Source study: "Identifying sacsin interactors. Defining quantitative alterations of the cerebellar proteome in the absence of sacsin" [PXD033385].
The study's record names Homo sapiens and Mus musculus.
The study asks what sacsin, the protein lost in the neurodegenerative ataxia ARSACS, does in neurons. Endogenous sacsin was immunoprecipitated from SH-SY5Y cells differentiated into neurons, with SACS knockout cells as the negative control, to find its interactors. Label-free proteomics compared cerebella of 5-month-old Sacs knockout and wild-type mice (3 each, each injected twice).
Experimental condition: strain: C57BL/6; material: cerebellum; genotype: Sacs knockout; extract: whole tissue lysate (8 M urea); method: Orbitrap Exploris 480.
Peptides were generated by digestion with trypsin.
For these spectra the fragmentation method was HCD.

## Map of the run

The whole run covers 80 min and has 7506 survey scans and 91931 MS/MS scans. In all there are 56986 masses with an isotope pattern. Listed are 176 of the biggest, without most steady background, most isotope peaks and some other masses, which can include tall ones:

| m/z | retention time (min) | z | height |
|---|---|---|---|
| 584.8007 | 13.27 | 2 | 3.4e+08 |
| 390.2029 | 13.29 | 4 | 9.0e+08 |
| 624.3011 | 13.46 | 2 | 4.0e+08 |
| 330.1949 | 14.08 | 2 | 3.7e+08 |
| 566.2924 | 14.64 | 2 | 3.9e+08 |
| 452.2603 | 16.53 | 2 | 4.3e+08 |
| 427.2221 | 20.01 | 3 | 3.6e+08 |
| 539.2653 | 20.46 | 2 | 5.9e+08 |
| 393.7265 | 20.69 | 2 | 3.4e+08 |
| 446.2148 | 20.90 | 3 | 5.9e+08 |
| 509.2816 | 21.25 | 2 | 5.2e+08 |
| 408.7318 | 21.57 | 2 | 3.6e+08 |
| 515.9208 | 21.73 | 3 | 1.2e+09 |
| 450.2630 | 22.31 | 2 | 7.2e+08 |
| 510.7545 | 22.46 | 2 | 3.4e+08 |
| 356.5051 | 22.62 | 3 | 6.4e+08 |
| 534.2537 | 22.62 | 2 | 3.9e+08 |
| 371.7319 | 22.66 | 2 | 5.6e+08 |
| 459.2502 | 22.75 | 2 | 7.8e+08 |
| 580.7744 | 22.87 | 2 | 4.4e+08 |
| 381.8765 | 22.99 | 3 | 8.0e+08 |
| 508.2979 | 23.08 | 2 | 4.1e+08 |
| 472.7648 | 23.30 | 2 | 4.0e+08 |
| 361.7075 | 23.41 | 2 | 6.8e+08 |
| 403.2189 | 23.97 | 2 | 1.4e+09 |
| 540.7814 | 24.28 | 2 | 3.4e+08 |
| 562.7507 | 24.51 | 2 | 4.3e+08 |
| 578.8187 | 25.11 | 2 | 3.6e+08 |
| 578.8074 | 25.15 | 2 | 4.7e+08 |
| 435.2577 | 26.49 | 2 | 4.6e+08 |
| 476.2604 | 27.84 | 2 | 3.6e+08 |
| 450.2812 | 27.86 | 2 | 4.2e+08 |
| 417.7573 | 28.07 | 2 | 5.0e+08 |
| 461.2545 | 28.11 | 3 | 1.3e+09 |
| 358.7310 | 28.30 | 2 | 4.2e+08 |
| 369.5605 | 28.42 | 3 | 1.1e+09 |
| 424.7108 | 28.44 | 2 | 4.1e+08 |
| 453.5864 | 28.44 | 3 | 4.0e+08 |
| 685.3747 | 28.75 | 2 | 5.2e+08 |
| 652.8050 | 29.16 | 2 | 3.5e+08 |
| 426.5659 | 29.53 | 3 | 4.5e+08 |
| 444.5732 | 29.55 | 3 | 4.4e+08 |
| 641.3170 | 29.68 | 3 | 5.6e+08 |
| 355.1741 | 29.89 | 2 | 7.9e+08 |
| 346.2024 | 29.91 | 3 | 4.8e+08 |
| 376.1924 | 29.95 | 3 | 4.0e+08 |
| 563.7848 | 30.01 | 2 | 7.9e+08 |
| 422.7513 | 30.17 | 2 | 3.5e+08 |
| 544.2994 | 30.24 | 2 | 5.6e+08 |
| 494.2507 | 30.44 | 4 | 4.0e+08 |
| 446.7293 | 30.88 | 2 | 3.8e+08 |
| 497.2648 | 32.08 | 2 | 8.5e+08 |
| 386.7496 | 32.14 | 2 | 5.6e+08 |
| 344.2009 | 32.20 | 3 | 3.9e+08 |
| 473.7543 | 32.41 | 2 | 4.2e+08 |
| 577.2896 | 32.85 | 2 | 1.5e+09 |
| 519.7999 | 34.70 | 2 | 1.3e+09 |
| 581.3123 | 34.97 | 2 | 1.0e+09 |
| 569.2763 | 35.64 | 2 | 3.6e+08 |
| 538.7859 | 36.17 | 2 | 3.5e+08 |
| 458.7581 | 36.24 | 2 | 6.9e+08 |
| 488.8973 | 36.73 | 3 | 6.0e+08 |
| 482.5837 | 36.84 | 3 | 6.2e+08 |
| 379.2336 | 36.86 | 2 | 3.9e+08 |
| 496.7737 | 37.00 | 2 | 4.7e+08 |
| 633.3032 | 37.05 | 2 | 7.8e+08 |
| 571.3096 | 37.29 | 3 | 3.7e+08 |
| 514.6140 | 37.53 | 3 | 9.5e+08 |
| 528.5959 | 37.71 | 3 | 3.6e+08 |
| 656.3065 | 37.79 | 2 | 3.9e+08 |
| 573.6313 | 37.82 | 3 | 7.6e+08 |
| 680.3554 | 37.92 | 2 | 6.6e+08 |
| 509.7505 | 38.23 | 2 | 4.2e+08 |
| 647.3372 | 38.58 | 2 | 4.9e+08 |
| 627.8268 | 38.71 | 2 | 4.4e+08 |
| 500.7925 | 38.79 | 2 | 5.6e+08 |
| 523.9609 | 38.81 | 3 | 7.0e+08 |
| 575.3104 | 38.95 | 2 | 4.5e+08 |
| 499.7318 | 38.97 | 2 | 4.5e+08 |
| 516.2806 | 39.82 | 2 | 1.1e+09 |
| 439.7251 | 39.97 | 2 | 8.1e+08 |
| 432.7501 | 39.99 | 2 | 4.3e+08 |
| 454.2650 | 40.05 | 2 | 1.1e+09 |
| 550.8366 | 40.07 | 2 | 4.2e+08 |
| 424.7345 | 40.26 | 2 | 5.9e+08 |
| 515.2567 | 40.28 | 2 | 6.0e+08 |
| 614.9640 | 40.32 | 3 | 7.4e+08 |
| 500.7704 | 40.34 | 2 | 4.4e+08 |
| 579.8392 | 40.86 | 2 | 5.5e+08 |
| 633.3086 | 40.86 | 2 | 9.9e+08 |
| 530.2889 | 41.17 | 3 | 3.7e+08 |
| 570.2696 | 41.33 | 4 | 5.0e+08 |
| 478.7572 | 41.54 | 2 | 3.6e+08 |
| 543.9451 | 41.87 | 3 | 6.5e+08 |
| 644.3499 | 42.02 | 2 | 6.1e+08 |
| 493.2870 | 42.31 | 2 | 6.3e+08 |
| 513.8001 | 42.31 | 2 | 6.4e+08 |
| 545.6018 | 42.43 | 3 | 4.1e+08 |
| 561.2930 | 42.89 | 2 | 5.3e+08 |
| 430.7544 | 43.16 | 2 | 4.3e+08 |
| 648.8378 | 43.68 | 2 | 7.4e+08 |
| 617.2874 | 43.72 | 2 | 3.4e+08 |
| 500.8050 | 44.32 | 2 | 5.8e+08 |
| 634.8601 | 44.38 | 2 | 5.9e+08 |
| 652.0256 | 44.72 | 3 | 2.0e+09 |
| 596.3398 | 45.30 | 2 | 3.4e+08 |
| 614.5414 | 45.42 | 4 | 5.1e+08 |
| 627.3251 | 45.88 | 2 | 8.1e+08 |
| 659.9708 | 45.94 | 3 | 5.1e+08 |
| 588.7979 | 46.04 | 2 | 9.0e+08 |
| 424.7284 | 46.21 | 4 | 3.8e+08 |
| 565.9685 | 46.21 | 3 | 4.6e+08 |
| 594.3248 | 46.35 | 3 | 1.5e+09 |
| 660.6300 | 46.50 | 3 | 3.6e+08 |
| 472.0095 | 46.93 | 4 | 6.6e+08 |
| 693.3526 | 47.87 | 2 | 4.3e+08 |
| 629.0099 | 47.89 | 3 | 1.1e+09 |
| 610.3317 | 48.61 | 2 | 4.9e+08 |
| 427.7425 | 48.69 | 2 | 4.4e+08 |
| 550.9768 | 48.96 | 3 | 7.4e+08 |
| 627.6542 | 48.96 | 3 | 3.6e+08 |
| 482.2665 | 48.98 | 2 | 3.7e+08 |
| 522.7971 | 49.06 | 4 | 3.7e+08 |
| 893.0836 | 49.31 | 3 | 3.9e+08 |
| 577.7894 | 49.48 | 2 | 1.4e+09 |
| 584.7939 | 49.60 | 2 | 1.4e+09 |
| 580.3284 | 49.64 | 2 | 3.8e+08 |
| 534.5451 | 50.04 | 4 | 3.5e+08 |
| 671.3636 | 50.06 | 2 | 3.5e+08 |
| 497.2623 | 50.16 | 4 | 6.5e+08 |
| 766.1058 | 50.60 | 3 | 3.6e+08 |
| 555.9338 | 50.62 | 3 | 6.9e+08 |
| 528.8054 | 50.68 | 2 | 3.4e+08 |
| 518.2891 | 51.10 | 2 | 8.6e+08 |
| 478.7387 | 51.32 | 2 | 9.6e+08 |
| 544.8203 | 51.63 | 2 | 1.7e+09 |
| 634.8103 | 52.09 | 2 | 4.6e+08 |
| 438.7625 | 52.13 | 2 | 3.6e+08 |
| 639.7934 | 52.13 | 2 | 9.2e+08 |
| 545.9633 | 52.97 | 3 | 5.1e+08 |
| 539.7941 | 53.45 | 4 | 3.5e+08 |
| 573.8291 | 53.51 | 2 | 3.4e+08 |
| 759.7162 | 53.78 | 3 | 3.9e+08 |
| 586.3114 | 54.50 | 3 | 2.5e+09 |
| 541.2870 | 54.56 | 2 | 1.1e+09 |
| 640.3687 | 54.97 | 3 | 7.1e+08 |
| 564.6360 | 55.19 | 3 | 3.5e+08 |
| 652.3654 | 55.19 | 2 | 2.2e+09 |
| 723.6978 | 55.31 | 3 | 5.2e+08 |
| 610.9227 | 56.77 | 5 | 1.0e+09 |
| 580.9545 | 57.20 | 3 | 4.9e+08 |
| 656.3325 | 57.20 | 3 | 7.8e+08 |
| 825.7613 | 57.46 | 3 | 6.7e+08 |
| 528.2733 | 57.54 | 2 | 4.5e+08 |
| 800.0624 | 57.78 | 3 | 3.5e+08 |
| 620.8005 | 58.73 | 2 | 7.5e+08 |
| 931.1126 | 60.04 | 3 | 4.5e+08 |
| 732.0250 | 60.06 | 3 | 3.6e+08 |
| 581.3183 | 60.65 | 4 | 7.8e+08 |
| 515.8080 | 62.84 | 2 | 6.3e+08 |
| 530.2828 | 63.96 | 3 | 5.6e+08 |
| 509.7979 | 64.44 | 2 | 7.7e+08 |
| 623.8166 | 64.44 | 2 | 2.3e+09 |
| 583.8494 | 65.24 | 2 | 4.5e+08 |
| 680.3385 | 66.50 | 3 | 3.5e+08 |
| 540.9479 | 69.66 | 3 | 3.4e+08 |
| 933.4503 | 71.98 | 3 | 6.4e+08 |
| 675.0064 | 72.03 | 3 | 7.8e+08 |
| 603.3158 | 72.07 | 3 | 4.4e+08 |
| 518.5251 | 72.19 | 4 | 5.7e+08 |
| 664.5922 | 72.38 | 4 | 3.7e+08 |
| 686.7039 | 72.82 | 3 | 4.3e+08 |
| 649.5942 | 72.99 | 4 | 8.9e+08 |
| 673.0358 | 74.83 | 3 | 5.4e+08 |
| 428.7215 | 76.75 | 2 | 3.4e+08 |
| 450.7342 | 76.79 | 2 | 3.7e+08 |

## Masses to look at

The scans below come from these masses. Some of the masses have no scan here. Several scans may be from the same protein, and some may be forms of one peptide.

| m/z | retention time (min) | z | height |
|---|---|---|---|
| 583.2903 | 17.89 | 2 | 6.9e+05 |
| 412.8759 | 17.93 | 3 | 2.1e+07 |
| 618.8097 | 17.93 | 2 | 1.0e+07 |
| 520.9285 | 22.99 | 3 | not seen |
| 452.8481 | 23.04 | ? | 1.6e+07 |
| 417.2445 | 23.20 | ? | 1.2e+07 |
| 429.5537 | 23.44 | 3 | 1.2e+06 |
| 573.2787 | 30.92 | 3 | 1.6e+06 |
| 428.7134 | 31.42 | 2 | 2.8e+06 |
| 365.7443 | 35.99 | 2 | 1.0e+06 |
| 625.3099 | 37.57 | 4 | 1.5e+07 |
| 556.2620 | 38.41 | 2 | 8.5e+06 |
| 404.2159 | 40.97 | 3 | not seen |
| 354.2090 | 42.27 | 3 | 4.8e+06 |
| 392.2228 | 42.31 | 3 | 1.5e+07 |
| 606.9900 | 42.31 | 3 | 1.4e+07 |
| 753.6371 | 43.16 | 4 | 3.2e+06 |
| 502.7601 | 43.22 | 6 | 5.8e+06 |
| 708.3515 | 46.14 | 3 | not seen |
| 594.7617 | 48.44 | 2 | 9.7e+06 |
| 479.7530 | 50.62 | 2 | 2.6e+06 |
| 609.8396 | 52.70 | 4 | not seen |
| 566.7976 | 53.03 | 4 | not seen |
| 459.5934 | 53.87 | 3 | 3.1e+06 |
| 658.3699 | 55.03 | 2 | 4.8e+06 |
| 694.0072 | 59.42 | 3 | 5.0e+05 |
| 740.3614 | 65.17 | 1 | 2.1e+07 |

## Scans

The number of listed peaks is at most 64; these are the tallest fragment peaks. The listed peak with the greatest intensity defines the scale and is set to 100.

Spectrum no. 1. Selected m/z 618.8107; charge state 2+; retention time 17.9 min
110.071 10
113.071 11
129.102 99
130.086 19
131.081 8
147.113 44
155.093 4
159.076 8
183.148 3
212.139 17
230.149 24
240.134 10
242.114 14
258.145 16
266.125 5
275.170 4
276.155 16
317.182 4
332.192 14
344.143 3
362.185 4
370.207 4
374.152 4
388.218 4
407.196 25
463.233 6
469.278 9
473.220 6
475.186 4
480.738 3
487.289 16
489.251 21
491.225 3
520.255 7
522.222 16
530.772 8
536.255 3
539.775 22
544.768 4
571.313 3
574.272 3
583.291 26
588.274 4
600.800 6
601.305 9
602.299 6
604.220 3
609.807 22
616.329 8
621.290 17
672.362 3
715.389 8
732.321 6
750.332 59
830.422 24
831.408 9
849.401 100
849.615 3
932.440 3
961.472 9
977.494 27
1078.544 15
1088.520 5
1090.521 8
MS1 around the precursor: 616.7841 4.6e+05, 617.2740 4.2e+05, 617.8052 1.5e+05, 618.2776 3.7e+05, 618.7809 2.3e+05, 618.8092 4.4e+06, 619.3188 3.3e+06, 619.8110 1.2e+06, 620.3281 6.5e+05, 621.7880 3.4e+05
Fragment annotation:
* 129.102 = y1-H2O
* 130.086 = y1-NH3
* 131.081 = a2
* 147.113 = y1
* 159.076 = b2
* 212.139 = int. TK-H2O
* 230.149 = int. TK
* 242.114 = b3-H2O
* 258.145 = y2-H2O
* 276.155 = y2
* 317.182 = int. STK
* 344.143 = int. EVD
* 370.207 = b4-H2O
* 388.218 = b4
* 407.196 = y3
* 469.278 = b5-H2O
* 475.186 = int. EVDM
* 480.738 = y8-NH3 2+
* 487.289 = b5
* 489.251 = y8 2+
* 522.222 = y4
* 530.772 = y9-H2O 2+
* 539.775 = y9 2+
* 583.291 = y10 2+
* 609.807 = prec-H2O 2+
* 616.329 = b6
* 621.290 = y5
* 732.321 = y6-H2O
* 750.332 = y6
* 830.422 = b8
* 849.401 = y7
* 961.472 = b9
* 977.494 = y8
* 1078.544 = y9
Ranking:
1. ASTKVEVDMEK	very strong, 99%

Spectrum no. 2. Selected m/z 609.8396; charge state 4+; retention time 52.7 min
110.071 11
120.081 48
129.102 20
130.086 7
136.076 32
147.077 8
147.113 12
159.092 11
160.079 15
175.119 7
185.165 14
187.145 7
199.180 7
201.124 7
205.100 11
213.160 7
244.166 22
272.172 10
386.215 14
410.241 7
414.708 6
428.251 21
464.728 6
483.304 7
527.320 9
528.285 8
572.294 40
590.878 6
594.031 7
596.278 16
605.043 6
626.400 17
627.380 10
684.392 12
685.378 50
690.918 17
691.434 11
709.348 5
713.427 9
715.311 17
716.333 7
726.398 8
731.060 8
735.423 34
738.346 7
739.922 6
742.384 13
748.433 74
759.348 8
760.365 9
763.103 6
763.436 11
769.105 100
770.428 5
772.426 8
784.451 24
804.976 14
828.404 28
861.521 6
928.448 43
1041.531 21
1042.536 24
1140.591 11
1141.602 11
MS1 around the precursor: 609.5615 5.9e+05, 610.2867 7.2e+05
Fragment annotation:
* 129.102 = y1-H2O
* 130.086 = y1-NH3
* 147.113 = y1
* 205.100 = a2
* 414.708 = b7 2+
* 590.878 = y10 2+
* 626.400 = y11 2+
* 627.380 = y5-NH3
* 690.918 = y12 2+
* 715.311 = b6
* 731.060 = b19 3+
* 735.423 = y19 3+
* 739.922 = y13-NH3 2+
* 748.433 = y13 2+
* 769.105 = y20 3+
* 804.976 = y14 2+
* 828.404 = b7
* 861.521 = y15 2+
Ranking:
1. MTNRPDLIDEALLRPGRLEVK	very strong, 99%

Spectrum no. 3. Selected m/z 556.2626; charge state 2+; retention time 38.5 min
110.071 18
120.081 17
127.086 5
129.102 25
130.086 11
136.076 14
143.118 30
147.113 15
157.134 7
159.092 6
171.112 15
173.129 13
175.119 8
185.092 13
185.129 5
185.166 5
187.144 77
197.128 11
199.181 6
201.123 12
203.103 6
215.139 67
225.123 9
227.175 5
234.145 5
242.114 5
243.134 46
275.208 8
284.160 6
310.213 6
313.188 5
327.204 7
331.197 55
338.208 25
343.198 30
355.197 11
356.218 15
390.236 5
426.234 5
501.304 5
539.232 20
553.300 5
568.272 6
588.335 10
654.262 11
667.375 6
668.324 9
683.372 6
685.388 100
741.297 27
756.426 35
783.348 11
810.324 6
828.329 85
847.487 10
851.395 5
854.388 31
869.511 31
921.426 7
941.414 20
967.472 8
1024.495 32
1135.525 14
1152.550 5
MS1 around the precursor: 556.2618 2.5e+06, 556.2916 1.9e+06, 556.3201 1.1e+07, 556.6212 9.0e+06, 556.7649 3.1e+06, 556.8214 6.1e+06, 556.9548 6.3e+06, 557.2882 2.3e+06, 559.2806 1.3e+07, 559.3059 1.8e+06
Fragment annotation:
* 120.081 = imm(F)
* 143.118 = a2
* 171.112 = b2
* 175.119 = y1
* 539.232 = y4
* 654.262 = y5
* 741.297 = y6
* 810.324 = y7-H2O
* 828.329 = y7
* 941.414 = y8
Ranking:
1. GLISSDGFC[+57.0215]R	very strong, 99%
Likely interfering peptide: ELLAPSGLPSK, 2+, precursor 556.32. Ions: y1 147.113, y2 234.145, b2 243.134, y3 331.197, b3 356.218, y5 501.304, y6 588.335, y7 685.388, y8 756.426, y9 869.511

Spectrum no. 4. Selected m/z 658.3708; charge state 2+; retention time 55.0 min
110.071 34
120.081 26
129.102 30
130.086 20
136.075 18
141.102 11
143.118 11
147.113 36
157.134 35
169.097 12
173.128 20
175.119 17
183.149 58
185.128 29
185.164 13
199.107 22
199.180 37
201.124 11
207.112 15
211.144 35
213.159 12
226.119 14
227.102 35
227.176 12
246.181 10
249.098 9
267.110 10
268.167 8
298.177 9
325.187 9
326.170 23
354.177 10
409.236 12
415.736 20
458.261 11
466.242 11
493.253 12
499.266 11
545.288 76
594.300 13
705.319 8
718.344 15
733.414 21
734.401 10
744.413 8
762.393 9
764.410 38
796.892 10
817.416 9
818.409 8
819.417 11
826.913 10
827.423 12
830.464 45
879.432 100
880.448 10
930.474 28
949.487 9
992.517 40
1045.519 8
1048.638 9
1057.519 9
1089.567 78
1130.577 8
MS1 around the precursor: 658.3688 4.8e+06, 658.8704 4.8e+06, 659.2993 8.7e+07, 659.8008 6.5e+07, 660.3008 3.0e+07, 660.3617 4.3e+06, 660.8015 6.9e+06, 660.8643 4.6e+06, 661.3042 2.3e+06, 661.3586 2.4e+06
Fragment annotation:
* 136.075 = imm(Y)
* 175.119 = y1
* 199.180 = a2
* 227.176 = b2
* 326.170 = int. PLD
* 466.242 = y4
* 545.288 = y10 2+
* 594.300 = y5
* 764.410 = y7
* 879.432 = y8
* 992.517 = y9
* 1089.567 = y10
Ranking:
1. ILPLDGLQAGYR	very strong, 99%

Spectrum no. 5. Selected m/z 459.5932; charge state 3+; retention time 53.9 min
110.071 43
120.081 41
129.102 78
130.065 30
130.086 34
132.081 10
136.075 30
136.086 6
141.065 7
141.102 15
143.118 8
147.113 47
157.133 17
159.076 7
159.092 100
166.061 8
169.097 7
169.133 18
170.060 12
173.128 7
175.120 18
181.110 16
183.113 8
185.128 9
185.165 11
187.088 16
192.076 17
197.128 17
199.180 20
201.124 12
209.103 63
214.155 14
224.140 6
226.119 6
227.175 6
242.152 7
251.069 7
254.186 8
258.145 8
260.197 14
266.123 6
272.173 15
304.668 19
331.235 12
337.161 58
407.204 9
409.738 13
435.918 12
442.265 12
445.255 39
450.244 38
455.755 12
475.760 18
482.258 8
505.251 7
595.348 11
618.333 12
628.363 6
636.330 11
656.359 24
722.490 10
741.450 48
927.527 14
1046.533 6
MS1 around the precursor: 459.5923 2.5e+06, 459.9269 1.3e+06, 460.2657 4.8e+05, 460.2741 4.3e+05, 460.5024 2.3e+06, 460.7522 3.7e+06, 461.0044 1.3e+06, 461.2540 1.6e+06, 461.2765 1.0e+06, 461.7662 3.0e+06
Fragment annotation:
* 110.071 = imm(H)
* 129.102 = y1-H2O
* 130.086 = y1-NH3
* 147.113 = y1
* 157.133 = int. AL-CO
* 159.092 = imm(W)
* 173.128 = int. LS-CO
* 181.110 = a2
* 183.113 = int. LS-H2O
* 185.128 = int. AL
* 201.124 = int. LS
* 209.103 = b2
* 260.197 = y2
* 266.123 = int. HQ
* 331.235 = y3
* 337.161 = b3
* 442.265 = y4
* 450.244 = b4
* 455.755 = y8-NH3 2+
* 628.363 = y6
* 636.330 = b5
* 741.450 = y7
* 927.527 = y8
* 1046.533 = b9
Ranking:
1. AHQLWLSVE[-18.0106]ALK	weak, 55%
2. AHQLWLS[-18.0106]VEALK	very weak, 35%
The peaks do not settle the modification site.

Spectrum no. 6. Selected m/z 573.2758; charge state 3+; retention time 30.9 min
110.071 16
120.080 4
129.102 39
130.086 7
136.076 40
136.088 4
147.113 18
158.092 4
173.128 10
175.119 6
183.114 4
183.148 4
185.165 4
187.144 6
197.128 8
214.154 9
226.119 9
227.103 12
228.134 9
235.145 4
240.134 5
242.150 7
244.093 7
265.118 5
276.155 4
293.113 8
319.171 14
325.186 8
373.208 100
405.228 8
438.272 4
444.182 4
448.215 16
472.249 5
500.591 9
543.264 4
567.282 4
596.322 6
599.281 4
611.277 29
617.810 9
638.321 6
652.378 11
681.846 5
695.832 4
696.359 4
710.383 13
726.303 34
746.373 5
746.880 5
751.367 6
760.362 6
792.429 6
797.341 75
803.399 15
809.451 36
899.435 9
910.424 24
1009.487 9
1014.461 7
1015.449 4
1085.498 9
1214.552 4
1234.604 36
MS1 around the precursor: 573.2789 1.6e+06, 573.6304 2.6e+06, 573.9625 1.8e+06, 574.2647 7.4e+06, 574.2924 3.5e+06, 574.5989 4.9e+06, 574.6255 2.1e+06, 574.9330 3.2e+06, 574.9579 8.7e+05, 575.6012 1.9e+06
Fragment annotation:
* 110.071 = imm(H)
* 129.102 = y1-H2O
* 130.086 = y1-NH3
* 136.076 = imm(Y)
* 147.113 = y1
* 214.154 = a2
* 242.150 = b2
* 543.264 = y11 2+
* 567.282 = prec-H2O 3+
* 652.378 = y6
* 899.435 = y9
* 1014.461 = y10
* 1085.498 = y11
* 1214.552 = y12
Ranking:
1. QLVYEADGCSPHGTLK	moderate, 80%

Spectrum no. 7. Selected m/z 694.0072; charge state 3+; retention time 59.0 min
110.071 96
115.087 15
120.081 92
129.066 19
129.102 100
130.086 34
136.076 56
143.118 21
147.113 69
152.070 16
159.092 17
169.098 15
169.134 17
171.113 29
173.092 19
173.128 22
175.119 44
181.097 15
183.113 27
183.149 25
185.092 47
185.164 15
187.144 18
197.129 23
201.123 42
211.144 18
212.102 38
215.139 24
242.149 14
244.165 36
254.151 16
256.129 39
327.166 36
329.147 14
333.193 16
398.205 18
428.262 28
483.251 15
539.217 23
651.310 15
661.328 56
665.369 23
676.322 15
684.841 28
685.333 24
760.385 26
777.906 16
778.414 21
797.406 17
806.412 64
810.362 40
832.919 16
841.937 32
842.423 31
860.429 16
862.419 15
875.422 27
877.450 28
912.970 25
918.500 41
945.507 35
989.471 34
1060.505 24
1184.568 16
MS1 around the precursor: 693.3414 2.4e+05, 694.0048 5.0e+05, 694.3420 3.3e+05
Fragment annotation:
* 129.102 = y1-H2O
* 130.086 = y1-NH3
* 147.113 = y1
* 159.092 = imm(W)
* 173.128 = a2
* 183.113 = b2-H2O
* 201.123 = b2
* 244.165 = a3
* 254.151 = b3-H2O
* 256.129 = int. SAP
* 329.147 = int. NDV
* 333.193 = y2
* 483.251 = b5
* 661.328 = y5
* 760.385 = y6
* 810.362 = b8
* 875.422 = y7
* 989.471 = y8
* 1060.505 = y9
Ranking:
1. LSAPNPDDPLANDVAEQWK	strong, 90%

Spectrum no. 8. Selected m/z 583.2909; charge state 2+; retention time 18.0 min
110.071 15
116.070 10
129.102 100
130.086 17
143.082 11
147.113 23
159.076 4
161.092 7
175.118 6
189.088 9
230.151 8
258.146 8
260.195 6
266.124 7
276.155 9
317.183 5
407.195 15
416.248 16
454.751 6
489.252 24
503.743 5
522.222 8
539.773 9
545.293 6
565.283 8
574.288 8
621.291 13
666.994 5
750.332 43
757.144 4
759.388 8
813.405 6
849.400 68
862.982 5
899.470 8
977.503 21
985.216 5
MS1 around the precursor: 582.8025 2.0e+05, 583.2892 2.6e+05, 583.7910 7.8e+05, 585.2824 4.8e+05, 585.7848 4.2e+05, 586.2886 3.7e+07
Relative to scan 1, this peptide measures about 71.04 Da lighter. Recurring here: that scan's y3, y4, y5, y6, y7, y8, y8 2+ and y9 2+. Shifted by that mass: that scan's b4 to 317.183 (b3 here), b5 to 416.248 (b4 here), b6 to 545.293 (b5 here), b8 to 759.388 (b7 here).
Fragment annotation:
* 129.102 = y1-H2O
* 130.086 = y1-NH3
* 147.113 = y1
* 161.092 = a2
* 189.088 = b2
* 230.151 = int. TK
* 258.146 = y2-H2O
* 276.155 = y2
* 317.183 = b3
* 407.195 = y3
* 416.248 = b4
* 489.252 = y8 2+
* 522.222 = y4
* 539.773 = y9 2+
* 545.293 = b5
* 574.288 = prec-H2O 2+
* 621.291 = y5
* 750.332 = y6
* 759.388 = b7
* 849.400 = y7
* 977.503 = y8
Ranking:
1. STKVEVDMEK	very strong, 99%

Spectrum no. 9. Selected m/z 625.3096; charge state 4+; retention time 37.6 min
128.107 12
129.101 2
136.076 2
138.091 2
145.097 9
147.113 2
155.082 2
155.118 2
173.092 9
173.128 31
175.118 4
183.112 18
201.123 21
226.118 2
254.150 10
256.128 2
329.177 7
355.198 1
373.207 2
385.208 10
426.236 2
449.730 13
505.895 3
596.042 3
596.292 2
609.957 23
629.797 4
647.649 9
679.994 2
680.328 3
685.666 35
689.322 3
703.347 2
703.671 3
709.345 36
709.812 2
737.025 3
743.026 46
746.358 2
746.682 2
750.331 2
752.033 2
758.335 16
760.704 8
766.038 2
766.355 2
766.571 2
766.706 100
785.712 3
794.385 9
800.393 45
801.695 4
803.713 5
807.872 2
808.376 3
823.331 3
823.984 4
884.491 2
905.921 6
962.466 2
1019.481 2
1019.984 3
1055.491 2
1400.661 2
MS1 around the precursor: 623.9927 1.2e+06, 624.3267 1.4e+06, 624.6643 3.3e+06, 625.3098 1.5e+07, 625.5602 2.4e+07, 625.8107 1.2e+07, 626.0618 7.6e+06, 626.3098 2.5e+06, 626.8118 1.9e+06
Fragment annotation:
* 136.076 = imm(Y)
* 145.097 = int. TA-CO
* 155.082 = int. TA-H2O
* 173.092 = int. TA
* 173.128 = a2
* 175.118 = y1
* 183.112 = b2-H2O
* 201.123 = b2
* 254.150 = b3-H2O
* 355.198 = b4-H2O
* 373.207 = b4
* 385.208 = y6 2+
* 426.236 = b5-H2O
* 449.730 = y7 2+
* 505.895 = y13 3+
* 609.957 = y16 3+
* 629.797 = y11 2+
* 647.649 = y17 3+
* 685.666 = y18 3+
* 709.345 = y19 3+
* 709.812 = y12 2+
* 743.026 = y20 3+
* 758.335 = y13 2+
* 766.706 = y21 3+
* 800.393 = y22 3+
* 807.872 = y14 2+
* 808.376 = y14 2+ isotope
* 884.491 = b9
* 905.921 = y16-NH3 2+
* 962.466 = y17-NH3 2+
* 1019.481 = y18-NH3 2+
* 1019.984 = y18-NH3 2+ isotope
Ranking:
1. VTATANLGRVPC[+57.0215]GTSDEYRFAGR	very strong, 99%

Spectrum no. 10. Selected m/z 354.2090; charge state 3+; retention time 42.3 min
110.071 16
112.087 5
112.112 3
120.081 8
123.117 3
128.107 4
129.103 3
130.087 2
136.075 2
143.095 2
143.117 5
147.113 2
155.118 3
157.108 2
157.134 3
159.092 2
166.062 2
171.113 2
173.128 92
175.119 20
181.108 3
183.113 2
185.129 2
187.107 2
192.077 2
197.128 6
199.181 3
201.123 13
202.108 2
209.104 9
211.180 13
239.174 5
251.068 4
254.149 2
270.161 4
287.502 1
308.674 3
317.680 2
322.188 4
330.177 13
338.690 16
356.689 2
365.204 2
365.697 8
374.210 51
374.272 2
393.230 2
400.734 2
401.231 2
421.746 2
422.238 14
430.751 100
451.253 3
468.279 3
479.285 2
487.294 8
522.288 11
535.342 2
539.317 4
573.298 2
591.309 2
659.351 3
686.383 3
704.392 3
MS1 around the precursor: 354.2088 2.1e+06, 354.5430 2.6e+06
Fragment annotation:
* 110.071 = imm(H)
* 112.087 = imm(R-NH3)
* 157.108 = y1-H2O
* 157.134 = int. IA-CO
* 173.128 = a2
* 175.119 = y1
* 181.108 = int. AH-CO
* 183.113 = b2-H2O
* 185.129 = int. IA
* 201.123 = b2
* 209.104 = int. AH
* 270.161 = y4 2+
* 287.502 = y7 3+
* 322.188 = int. IAH
* 330.177 = y5-NH3 2+
* 338.690 = y5 2+
* 365.204 = int. AHR
* 374.210 = y6 2+
* 422.238 = y7-NH3 2+
* 430.751 = y7 2+
* 451.253 = y3-NH3
* 468.279 = y3
* 487.294 = y8 2+
* 522.288 = y4-NH3
* 539.317 = y4
* 659.351 = y5-NH3
Ranking:
1. SLIAHAHRR	very strong, 99%

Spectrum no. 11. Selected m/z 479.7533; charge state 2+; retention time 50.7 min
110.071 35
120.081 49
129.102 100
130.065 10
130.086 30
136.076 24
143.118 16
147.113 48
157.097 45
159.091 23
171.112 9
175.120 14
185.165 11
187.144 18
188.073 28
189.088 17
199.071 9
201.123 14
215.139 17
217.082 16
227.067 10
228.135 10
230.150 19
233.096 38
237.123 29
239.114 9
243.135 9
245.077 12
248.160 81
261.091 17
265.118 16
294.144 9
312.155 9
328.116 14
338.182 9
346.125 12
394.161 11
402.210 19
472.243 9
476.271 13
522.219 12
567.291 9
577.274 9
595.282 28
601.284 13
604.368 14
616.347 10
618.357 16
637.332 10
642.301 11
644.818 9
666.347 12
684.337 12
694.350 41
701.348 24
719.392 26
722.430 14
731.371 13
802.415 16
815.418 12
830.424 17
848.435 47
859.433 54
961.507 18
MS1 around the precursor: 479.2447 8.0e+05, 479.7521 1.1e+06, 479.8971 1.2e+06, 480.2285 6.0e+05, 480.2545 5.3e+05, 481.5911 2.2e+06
Fragment annotation:
* 110.071 = imm(H)
* 120.081 = imm(F)
* 129.102 = a2
* 157.097 = b2
* 228.135 = b3
* 338.182 = int. THV
* 402.210 = y3
* 616.347 = y5
* 694.350 = b7
* 731.371 = y6
* 802.415 = y7
* 859.433 = y8
Ranking:
1. VGADLTHVF	very strong, 99%

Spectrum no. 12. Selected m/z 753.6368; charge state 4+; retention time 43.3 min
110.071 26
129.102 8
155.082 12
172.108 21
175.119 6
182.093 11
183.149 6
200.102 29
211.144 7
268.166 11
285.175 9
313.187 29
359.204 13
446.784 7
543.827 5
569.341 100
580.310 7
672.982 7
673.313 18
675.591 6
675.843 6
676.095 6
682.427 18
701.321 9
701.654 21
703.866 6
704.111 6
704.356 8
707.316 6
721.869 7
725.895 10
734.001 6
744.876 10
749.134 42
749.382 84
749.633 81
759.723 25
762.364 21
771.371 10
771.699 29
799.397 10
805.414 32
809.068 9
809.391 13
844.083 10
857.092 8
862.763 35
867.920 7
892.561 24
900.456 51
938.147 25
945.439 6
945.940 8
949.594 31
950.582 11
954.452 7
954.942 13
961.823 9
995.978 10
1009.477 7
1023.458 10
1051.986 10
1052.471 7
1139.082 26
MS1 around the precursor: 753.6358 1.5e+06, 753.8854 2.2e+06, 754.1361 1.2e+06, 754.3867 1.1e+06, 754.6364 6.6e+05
Fragment annotation:
* 110.071 = imm(H)
* 155.082 = int. GP
* 172.108 = a2
* 175.119 = y1
* 182.093 = b2-H2O
* 183.149 = int. PL-CO
* 200.102 = b2
* 211.144 = int. PL
* 268.166 = int. GPL
* 285.175 = y5 2+
* 313.187 = b3
* 359.204 = y3
* 446.784 = y8 2+
* 543.827 = y10 2+
* 569.341 = y5
* 580.310 = b6-H2O
* 675.591 = y25 4+
* 675.843 = y25 4+ isotope
* 676.095 = y25 4+ 2nd isotope
* 682.427 = y6
* 703.866 = y26 4+
* 704.111 = y26 4+ isotope
* 704.356 = y26 4+ 2nd isotope
* 725.895 = y14 2+
* 749.134 = prec-H2O 4+
* 749.382 = prec-NH3 4+
* 749.633 = prec-NH3 4+ isotope
* 759.723 = y21 3+
* 805.414 = y22 3+
* 862.763 = y24 3+
* 892.561 = y8
* 900.456 = y25 3+
* 938.147 = y26 3+
* 949.594 = y9
* 954.452 = b18-H2O 2+
* 954.942 = b18-NH3 2+
* 961.823 = y27 3+
* 1023.458 = b19-NH3 2+
* 1051.986 = b20-NH3 2+
* 1139.082 = y21 2+
Ranking:
1. QAILGDHPSSFRHDGYGSHGPLLPLPSR	very strong, 99%

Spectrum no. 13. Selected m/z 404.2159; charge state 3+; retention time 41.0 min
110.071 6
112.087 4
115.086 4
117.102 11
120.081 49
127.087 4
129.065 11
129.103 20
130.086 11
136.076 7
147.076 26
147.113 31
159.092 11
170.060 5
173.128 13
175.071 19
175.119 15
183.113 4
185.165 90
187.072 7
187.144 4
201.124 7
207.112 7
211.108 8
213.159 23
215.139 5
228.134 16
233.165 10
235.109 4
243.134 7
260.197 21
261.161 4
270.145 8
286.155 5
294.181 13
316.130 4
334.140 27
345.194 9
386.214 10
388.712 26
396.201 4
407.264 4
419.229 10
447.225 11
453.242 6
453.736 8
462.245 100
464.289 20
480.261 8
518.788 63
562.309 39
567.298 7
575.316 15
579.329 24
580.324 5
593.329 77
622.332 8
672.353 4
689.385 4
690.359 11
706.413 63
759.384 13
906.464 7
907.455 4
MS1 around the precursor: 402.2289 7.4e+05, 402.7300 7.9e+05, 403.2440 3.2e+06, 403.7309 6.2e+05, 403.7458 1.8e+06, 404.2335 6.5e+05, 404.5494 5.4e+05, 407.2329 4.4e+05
Fragment annotation:
* 112.087 = imm(R-NH3)
* 120.081 = imm(F)
* 147.076 = a2
* 175.071 = b2
* 175.119 = y1
* 270.145 = b3-H2O
* 345.194 = y6 2+
* 386.214 = y4
* 388.712 = y7 2+
* 453.242 = y8-H2O 2+
* 453.736 = y8-NH3 2+
* 462.245 = y8 2+
* 518.788 = y9 2+
* 562.309 = y10 2+
* 672.353 = y6-NH3
* 689.385 = y6
* 759.384 = y7-NH3
* 906.464 = y8-NH3
Ranking:
1. SSIFSFRGPGR	very strong, 99%

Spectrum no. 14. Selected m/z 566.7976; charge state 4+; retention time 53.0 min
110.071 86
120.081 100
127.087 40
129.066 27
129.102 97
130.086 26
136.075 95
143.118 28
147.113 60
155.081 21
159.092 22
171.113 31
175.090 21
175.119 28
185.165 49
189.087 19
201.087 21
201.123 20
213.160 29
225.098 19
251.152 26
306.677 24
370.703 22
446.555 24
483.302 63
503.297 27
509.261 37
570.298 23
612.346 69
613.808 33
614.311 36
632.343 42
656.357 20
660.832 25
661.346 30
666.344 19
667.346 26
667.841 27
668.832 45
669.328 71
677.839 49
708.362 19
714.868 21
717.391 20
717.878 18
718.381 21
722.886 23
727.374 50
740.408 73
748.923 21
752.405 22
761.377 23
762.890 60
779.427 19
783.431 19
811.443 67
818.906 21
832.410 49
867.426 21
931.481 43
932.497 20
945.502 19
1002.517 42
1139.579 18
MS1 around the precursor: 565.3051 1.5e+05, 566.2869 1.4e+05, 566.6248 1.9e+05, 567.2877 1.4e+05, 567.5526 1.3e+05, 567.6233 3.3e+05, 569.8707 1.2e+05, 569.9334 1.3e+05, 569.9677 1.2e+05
Fragment annotation:
* 110.071 = imm(H)
* 129.102 = a1
* 130.086 = y1-NH3
* 143.118 = int. GI-CO
* 147.113 = y1
* 171.113 = int. GI
* 201.087 = int. AE
* 225.098 = int. SH
* 306.677 = b5 2+
* 370.703 = b6 2+
* 483.302 = b4
* 503.297 = y4
* 570.298 = y10 2+
* 612.346 = b5
* 613.808 = y11 2+
* 614.311 = y11 2+ isotope
* 632.343 = y5
* 667.346 = b12 2+
* 667.841 = b12 2+ isotope
* 668.832 = y12-H2O 2+
* 669.328 = y12-NH3 2+
* 677.839 = y12 2+
* 708.362 = b13-NH3 2+
* 727.374 = y13 2+
* 740.408 = b6
* 752.405 = b14 2+
* 761.377 = y6
* 762.890 = y14 2+
* 811.443 = b7
* 832.410 = y7
* 931.481 = y8
* 1002.517 = y9
* 1139.579 = y10
Ranking:
1. [+43.0058]-LRGIEQAVQSHAVAEEEARK	moderate, 75%

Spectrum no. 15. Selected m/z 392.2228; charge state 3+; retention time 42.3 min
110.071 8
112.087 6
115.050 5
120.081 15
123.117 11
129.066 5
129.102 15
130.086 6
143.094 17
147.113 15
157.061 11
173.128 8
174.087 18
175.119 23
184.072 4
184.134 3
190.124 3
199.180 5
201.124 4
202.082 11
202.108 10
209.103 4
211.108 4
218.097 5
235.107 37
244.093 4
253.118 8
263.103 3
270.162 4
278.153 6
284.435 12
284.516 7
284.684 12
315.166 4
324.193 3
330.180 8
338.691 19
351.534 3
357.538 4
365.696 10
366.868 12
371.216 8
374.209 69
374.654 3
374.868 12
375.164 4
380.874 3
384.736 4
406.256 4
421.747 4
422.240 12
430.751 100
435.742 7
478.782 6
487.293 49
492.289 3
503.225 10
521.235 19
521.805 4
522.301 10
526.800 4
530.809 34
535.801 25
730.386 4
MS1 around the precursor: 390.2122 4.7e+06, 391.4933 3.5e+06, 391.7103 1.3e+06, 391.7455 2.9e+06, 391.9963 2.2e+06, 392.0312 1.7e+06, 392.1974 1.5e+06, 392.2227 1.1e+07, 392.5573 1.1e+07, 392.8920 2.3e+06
Compared with scan 10, this peptide measures about 114.04 Da heavier. The peaks in common include scan 10's y1, y4 2+, y5 2+, y6 2+, y7 2+ and y8 2+. Moved by the same mass: that scan's b2 to 315.166 (b3 here).
Fragment annotation:
* 110.071 = imm(H)
* 112.087 = imm(R-NH3)
* 173.128 = int. SL-CO
* 174.087 = a2
* 175.119 = y1
* 184.072 = b2-H2O
* 201.124 = int. SL
* 202.082 = b2
* 209.103 = int. AH
* 270.162 = y4 2+
* 315.166 = b3
* 330.180 = y5-NH3 2+
* 338.691 = y5 2+
* 365.696 = y6-NH3 2+
* 374.209 = y6 2+
* 422.240 = y7-NH3 2+
* 430.751 = y7 2+
* 478.782 = y8-NH3 2+
* 487.293 = y8 2+
* 521.805 = y9-H2O 2+
* 522.301 = y9-NH3 2+
* 530.809 = y9 2+
* 730.386 = y6-NH3
Ranking:
1. NSLIAHAHRR	very strong, 99%

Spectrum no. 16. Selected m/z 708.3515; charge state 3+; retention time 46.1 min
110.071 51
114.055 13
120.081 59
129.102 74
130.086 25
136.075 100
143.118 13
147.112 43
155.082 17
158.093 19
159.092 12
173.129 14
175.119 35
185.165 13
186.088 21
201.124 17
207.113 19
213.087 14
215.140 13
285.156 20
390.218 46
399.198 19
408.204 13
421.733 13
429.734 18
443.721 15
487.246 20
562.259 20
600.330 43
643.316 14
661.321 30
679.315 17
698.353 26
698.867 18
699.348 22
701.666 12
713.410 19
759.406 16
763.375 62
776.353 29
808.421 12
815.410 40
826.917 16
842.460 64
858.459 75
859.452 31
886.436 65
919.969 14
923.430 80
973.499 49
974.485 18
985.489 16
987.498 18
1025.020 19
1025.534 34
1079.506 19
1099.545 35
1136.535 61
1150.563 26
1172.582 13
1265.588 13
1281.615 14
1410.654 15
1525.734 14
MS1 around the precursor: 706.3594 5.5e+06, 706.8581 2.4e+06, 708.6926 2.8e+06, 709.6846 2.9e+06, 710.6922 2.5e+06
Fragment annotation:
* 129.102 = y1-H2O
* 130.086 = y1-NH3
* 136.075 = imm(Y)
* 147.112 = y1
* 421.733 = b7 2+
* 429.734 = y7 2+
* 487.246 = b4
* 600.330 = b5
* 713.410 = b6
* 842.460 = b7
* 858.459 = y7
* 973.499 = b8
* 987.498 = y8
* 1150.563 = y9
* 1265.588 = b10
* 1281.615 = y10
* 1410.654 = y11
Ranking:
1. RAMQIIEMYEPDEELKK	very strong, 99%

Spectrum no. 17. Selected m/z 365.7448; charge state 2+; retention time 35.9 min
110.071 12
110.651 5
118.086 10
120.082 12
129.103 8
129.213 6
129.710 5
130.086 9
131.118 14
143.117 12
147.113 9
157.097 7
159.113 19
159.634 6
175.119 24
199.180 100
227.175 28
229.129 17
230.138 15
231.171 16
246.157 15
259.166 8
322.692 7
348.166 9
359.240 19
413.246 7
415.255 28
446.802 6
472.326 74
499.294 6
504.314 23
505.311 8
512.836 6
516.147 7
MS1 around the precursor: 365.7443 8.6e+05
Fragment annotation: no ion series assigned
Ranking: no reliable match

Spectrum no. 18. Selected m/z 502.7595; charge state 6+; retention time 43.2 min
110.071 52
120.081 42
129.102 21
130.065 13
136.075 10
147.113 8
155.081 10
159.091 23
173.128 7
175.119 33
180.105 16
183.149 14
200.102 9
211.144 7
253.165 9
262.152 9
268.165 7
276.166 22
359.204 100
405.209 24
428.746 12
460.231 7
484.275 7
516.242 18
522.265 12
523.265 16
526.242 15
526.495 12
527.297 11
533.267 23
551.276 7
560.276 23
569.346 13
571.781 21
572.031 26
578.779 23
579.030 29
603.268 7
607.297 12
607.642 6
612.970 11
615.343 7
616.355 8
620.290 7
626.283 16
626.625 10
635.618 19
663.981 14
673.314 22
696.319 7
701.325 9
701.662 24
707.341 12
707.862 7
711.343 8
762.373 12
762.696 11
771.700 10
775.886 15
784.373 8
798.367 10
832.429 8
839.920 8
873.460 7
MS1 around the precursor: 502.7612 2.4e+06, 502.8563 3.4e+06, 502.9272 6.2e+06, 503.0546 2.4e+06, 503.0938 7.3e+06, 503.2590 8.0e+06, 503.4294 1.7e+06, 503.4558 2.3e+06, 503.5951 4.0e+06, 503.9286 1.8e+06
The same neutral mass as scan 12, in a different charge state and at about the same time. The peaks in common include scan 12's b2, y1, y3 and y5.
Fragment annotation:
* 110.071 = imm(H)
* 120.081 = imm(F)
* 136.075 = imm(Y)
* 175.119 = y1
* 180.105 = y3 2+
* 200.102 = b2
* 262.152 = y2
* 268.165 = int. GPL
* 276.166 = y5-H2O 2+
* 359.204 = y3
* 460.231 = b9 2+
* 569.346 = y5
* 832.429 = b8
Ranking:
1. QAILGDHPSSFRHDGYGSHGPLLPLPSR	strong, 90%

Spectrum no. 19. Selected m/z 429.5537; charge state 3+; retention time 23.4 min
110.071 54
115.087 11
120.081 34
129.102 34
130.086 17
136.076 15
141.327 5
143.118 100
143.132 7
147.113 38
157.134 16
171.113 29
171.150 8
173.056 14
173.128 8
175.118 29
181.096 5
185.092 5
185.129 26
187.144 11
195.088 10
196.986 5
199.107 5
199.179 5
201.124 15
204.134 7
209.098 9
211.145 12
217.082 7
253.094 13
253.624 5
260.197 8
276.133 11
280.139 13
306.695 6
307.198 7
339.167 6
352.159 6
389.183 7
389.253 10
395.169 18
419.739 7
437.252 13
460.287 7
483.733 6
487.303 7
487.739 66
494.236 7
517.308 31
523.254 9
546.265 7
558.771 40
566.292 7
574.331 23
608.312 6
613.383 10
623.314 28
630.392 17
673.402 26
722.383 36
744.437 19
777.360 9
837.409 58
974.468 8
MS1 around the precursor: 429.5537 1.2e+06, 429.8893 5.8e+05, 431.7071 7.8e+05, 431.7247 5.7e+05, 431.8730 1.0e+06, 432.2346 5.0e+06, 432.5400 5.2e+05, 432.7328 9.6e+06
Fragment annotation:
* 110.071 = imm(H)
* 136.076 = imm(Y)
* 143.118 = a2
* 171.113 = b2
* 175.118 = y1
* 253.094 = int. HD
* 280.139 = int. AAH
* 352.159 = int. HDV
* 395.169 = int. AAHD
* 437.252 = y3
* 487.739 = y8 2+
* 523.254 = y9 2+
* 558.771 = y10 2+
* 566.292 = y4
* 608.312 = y11 2+
* 623.314 = y5
* 722.383 = y6
* 837.409 = y7
* 974.468 = y8
Ranking:
1. AVAAHDVGEYVR	very strong, 99%

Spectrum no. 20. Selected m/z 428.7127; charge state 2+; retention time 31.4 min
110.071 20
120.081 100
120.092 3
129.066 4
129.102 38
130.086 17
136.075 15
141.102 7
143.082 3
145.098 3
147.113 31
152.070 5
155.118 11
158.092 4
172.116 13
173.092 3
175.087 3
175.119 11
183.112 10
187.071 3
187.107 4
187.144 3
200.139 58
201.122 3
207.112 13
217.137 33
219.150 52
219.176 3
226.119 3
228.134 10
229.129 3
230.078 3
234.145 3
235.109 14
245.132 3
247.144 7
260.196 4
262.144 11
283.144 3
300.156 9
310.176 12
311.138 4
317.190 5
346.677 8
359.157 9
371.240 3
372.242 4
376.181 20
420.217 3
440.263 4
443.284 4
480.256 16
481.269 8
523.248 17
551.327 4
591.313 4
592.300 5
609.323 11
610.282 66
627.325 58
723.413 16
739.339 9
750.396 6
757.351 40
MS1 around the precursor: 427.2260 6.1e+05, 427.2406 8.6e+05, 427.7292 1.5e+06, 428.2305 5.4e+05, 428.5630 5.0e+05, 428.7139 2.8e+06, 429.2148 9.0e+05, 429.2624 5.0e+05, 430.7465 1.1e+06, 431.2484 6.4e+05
Fragment annotation:
* 120.081 = imm(F)
* 129.102 = y1-H2O
* 130.086 = y1-NH3
* 147.113 = y1
* 207.112 = int. FS-CO
* 219.150 = a2
* 230.078 = int. ND
* 235.109 = int. FS
* 247.144 = b2
* 359.157 = y3-NH3
* 376.181 = y3
* 523.248 = y4
* 610.282 = y5
* 739.339 = y6-H2O
* 757.351 = y6
Ranking:
1. VFSFNDK	very strong, 99%

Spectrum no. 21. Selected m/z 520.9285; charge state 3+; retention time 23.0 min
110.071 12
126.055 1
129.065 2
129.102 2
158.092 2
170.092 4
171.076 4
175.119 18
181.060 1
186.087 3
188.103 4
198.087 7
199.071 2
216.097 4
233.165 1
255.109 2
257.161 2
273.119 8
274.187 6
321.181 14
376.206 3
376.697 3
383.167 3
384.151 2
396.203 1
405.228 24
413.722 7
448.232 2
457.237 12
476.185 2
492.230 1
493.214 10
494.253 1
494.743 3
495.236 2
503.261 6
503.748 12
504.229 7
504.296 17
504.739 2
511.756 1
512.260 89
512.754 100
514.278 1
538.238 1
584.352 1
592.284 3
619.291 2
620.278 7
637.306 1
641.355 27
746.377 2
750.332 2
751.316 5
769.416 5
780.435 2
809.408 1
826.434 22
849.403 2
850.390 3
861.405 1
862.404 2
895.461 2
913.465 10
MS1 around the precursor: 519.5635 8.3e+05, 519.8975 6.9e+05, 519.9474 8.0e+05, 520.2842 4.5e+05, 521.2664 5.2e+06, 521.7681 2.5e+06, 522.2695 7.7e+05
Fragment annotation:
* 110.071 = imm(H)
* 158.092 = y1-NH3
* 175.119 = y1
* 186.087 = int. GQ
* 188.103 = int. QS-CO
* 198.087 = int. QS-H2O
* 216.097 = int. QS
* 255.109 = int. QSG-H2O
* 257.161 = y2-NH3
* 273.119 = int. QSG
* 274.187 = y2
* 321.181 = y5 2+
* 376.697 = y6-NH3 2+
* 405.228 = y3
* 413.722 = y7 2+
* 448.232 = y8-H2O 2+
* 457.237 = y8 2+
* 504.296 = y4
* 512.260 = y9-H2O 2+
* 512.754 = y9-NH3 2+
* 641.355 = y5
* 769.416 = y6
* 809.408 = y7-NH3
* 826.434 = y7
* 895.461 = y8-H2O
* 913.465 = y8
Ranking:
1. EKDFQSGQHVMVR	strong, 90%

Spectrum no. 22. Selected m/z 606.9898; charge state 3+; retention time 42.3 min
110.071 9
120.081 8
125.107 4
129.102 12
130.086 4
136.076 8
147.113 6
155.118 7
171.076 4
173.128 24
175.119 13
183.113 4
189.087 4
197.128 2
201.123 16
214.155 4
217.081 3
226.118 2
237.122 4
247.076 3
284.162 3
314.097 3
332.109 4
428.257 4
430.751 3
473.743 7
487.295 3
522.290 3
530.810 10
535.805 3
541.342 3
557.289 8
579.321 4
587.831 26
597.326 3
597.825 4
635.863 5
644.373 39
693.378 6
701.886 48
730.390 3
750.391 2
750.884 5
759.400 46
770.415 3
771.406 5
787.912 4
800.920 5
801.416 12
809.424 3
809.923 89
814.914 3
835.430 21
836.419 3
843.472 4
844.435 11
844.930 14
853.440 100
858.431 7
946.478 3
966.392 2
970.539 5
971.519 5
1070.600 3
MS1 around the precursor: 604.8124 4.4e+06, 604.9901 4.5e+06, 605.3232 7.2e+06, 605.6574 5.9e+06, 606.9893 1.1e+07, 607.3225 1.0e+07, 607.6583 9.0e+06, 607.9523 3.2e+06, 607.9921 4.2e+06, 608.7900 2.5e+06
Relative to scan 15, the neutral mass is about 644.30 Da heavier. The two peak together, so the shorter may have broken off the longer in the ion source. The peaks in common include that scan's y1, y7 2+, y8 2+ and y9 2+.
Fragment annotation:
* 110.071 = imm(H)
* 171.076 = int. ST-H2O
* 173.128 = a2
* 175.119 = y1
* 183.113 = b2-H2O
* 189.087 = int. ST
* 201.123 = b2
* 217.081 = int. TD
* 284.162 = b3-H2O
* 314.097 = int. TDD-H2O
* 332.109 = int. TDD
* 430.751 = y7 2+
* 487.295 = y8 2+
* 522.290 = y4-NH3
* 530.810 = y9 2+
* 579.321 = y10-NH3 2+
* 587.831 = y10 2+
* 635.863 = y11-NH3 2+
* 644.373 = y11 2+
* 693.378 = y12-NH3 2+
* 701.886 = y12 2+
* 730.390 = y6-NH3
* 750.391 = y13-H2O 2+
* 750.884 = y13-NH3 2+
* 759.400 = y13 2+
* 800.920 = y14-H2O 2+
* 801.416 = y14-NH3 2+
* 809.923 = y14 2+
* 843.472 = y7-NH3
* 844.435 = y15-H2O 2+
* 844.930 = y15-NH3 2+
* 853.440 = y15 2+
Ranking:
1. LSTDDLNSLIAHAHRR	very strong, 99%

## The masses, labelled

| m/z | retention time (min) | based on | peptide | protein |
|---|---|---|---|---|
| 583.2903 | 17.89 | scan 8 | STKVEVDMEK | Nsf |
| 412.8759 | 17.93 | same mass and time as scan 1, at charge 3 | ASTKVEVDMEK | Nsf |
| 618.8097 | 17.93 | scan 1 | ASTKVEVDMEK | Nsf |
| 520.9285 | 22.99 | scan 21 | EKDFQSGQHVMVR | Nsf |
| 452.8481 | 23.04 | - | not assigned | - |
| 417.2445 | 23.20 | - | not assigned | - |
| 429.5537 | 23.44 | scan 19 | AVAAHDVGEYVR | Atp6v1h |
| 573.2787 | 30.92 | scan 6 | QLVYEADGCSPHGTLK (uncertain) | Iqsec2, if the peptide is right |
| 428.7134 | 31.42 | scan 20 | VFSFNDK | Nsf |
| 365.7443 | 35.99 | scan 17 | not assigned | - |
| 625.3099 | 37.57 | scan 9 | VTATANLGRVPC[+57.0215]GTSDEYRFAGR | Ap3b2 |
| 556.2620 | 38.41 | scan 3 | GLISSDGFC[+57.0215]R | Plcb4 |
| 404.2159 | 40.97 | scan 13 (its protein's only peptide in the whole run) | SSIFSFRGPGR | Scn8a (rests on one peptide) |
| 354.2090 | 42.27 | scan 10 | SLIAHAHRR | Immt |
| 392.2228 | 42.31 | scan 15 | NSLIAHAHRR | Immt |
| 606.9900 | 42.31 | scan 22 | LSTDDLNSLIAHAHRR | Immt |
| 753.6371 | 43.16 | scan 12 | QAILGDHPSSFRHDGYGSHGPLLPLPSR | Hnrnpll |
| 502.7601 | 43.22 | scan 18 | QAILGDHPSSFRHDGYGSHGPLLPLPSR | Hnrnpll |
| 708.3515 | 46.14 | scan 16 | RAMQIIEMYEPDEELKK | Plcb4 |
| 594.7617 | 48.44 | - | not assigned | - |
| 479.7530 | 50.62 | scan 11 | VGADLTHVF | Naxd |
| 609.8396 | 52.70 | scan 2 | MTNRPDLIDEALLRPGRLEVK | Nsf |
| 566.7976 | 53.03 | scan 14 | [+43.0058]-LRGIEQAVQSHAVAEEEARK (uncertain) | Immt, if the peptide is right |
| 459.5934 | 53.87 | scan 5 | AHQLWLSVE[-18.0106]ALK (site uncertain) | Immt |
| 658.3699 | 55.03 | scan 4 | ILPLDGLQAGYR | Plcb4 |
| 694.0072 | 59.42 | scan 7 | LSAPNPDDPLANDVAEQWK | Ube2n |
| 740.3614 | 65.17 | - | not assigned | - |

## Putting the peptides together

- Scans 1, 2, 8, 20 and 21: 5 peptides of Vesicle-fusing ATPase (Nsf, P46460). These scans cover residues 26-38, 137-143, 372-392 and 459-469 of its 744 residues.
- Scans 3, 4 and 16: 3 peptides of 1-phosphatidylinositol 4,5-bisphosphate phosphodiesterase (Plcb4, Q91UZ1). These scans cover residues 267-283, 285-294 and 786-797 of its 1175 residues.
- Scans 5, 10, 15 and 22: 4 peptides of MICOS complex subunit Mic60 (Immt, Q8CAQ8). These scans cover residues 395-410 and 565-576 of its 757 residues. Scan 14 may belong here too.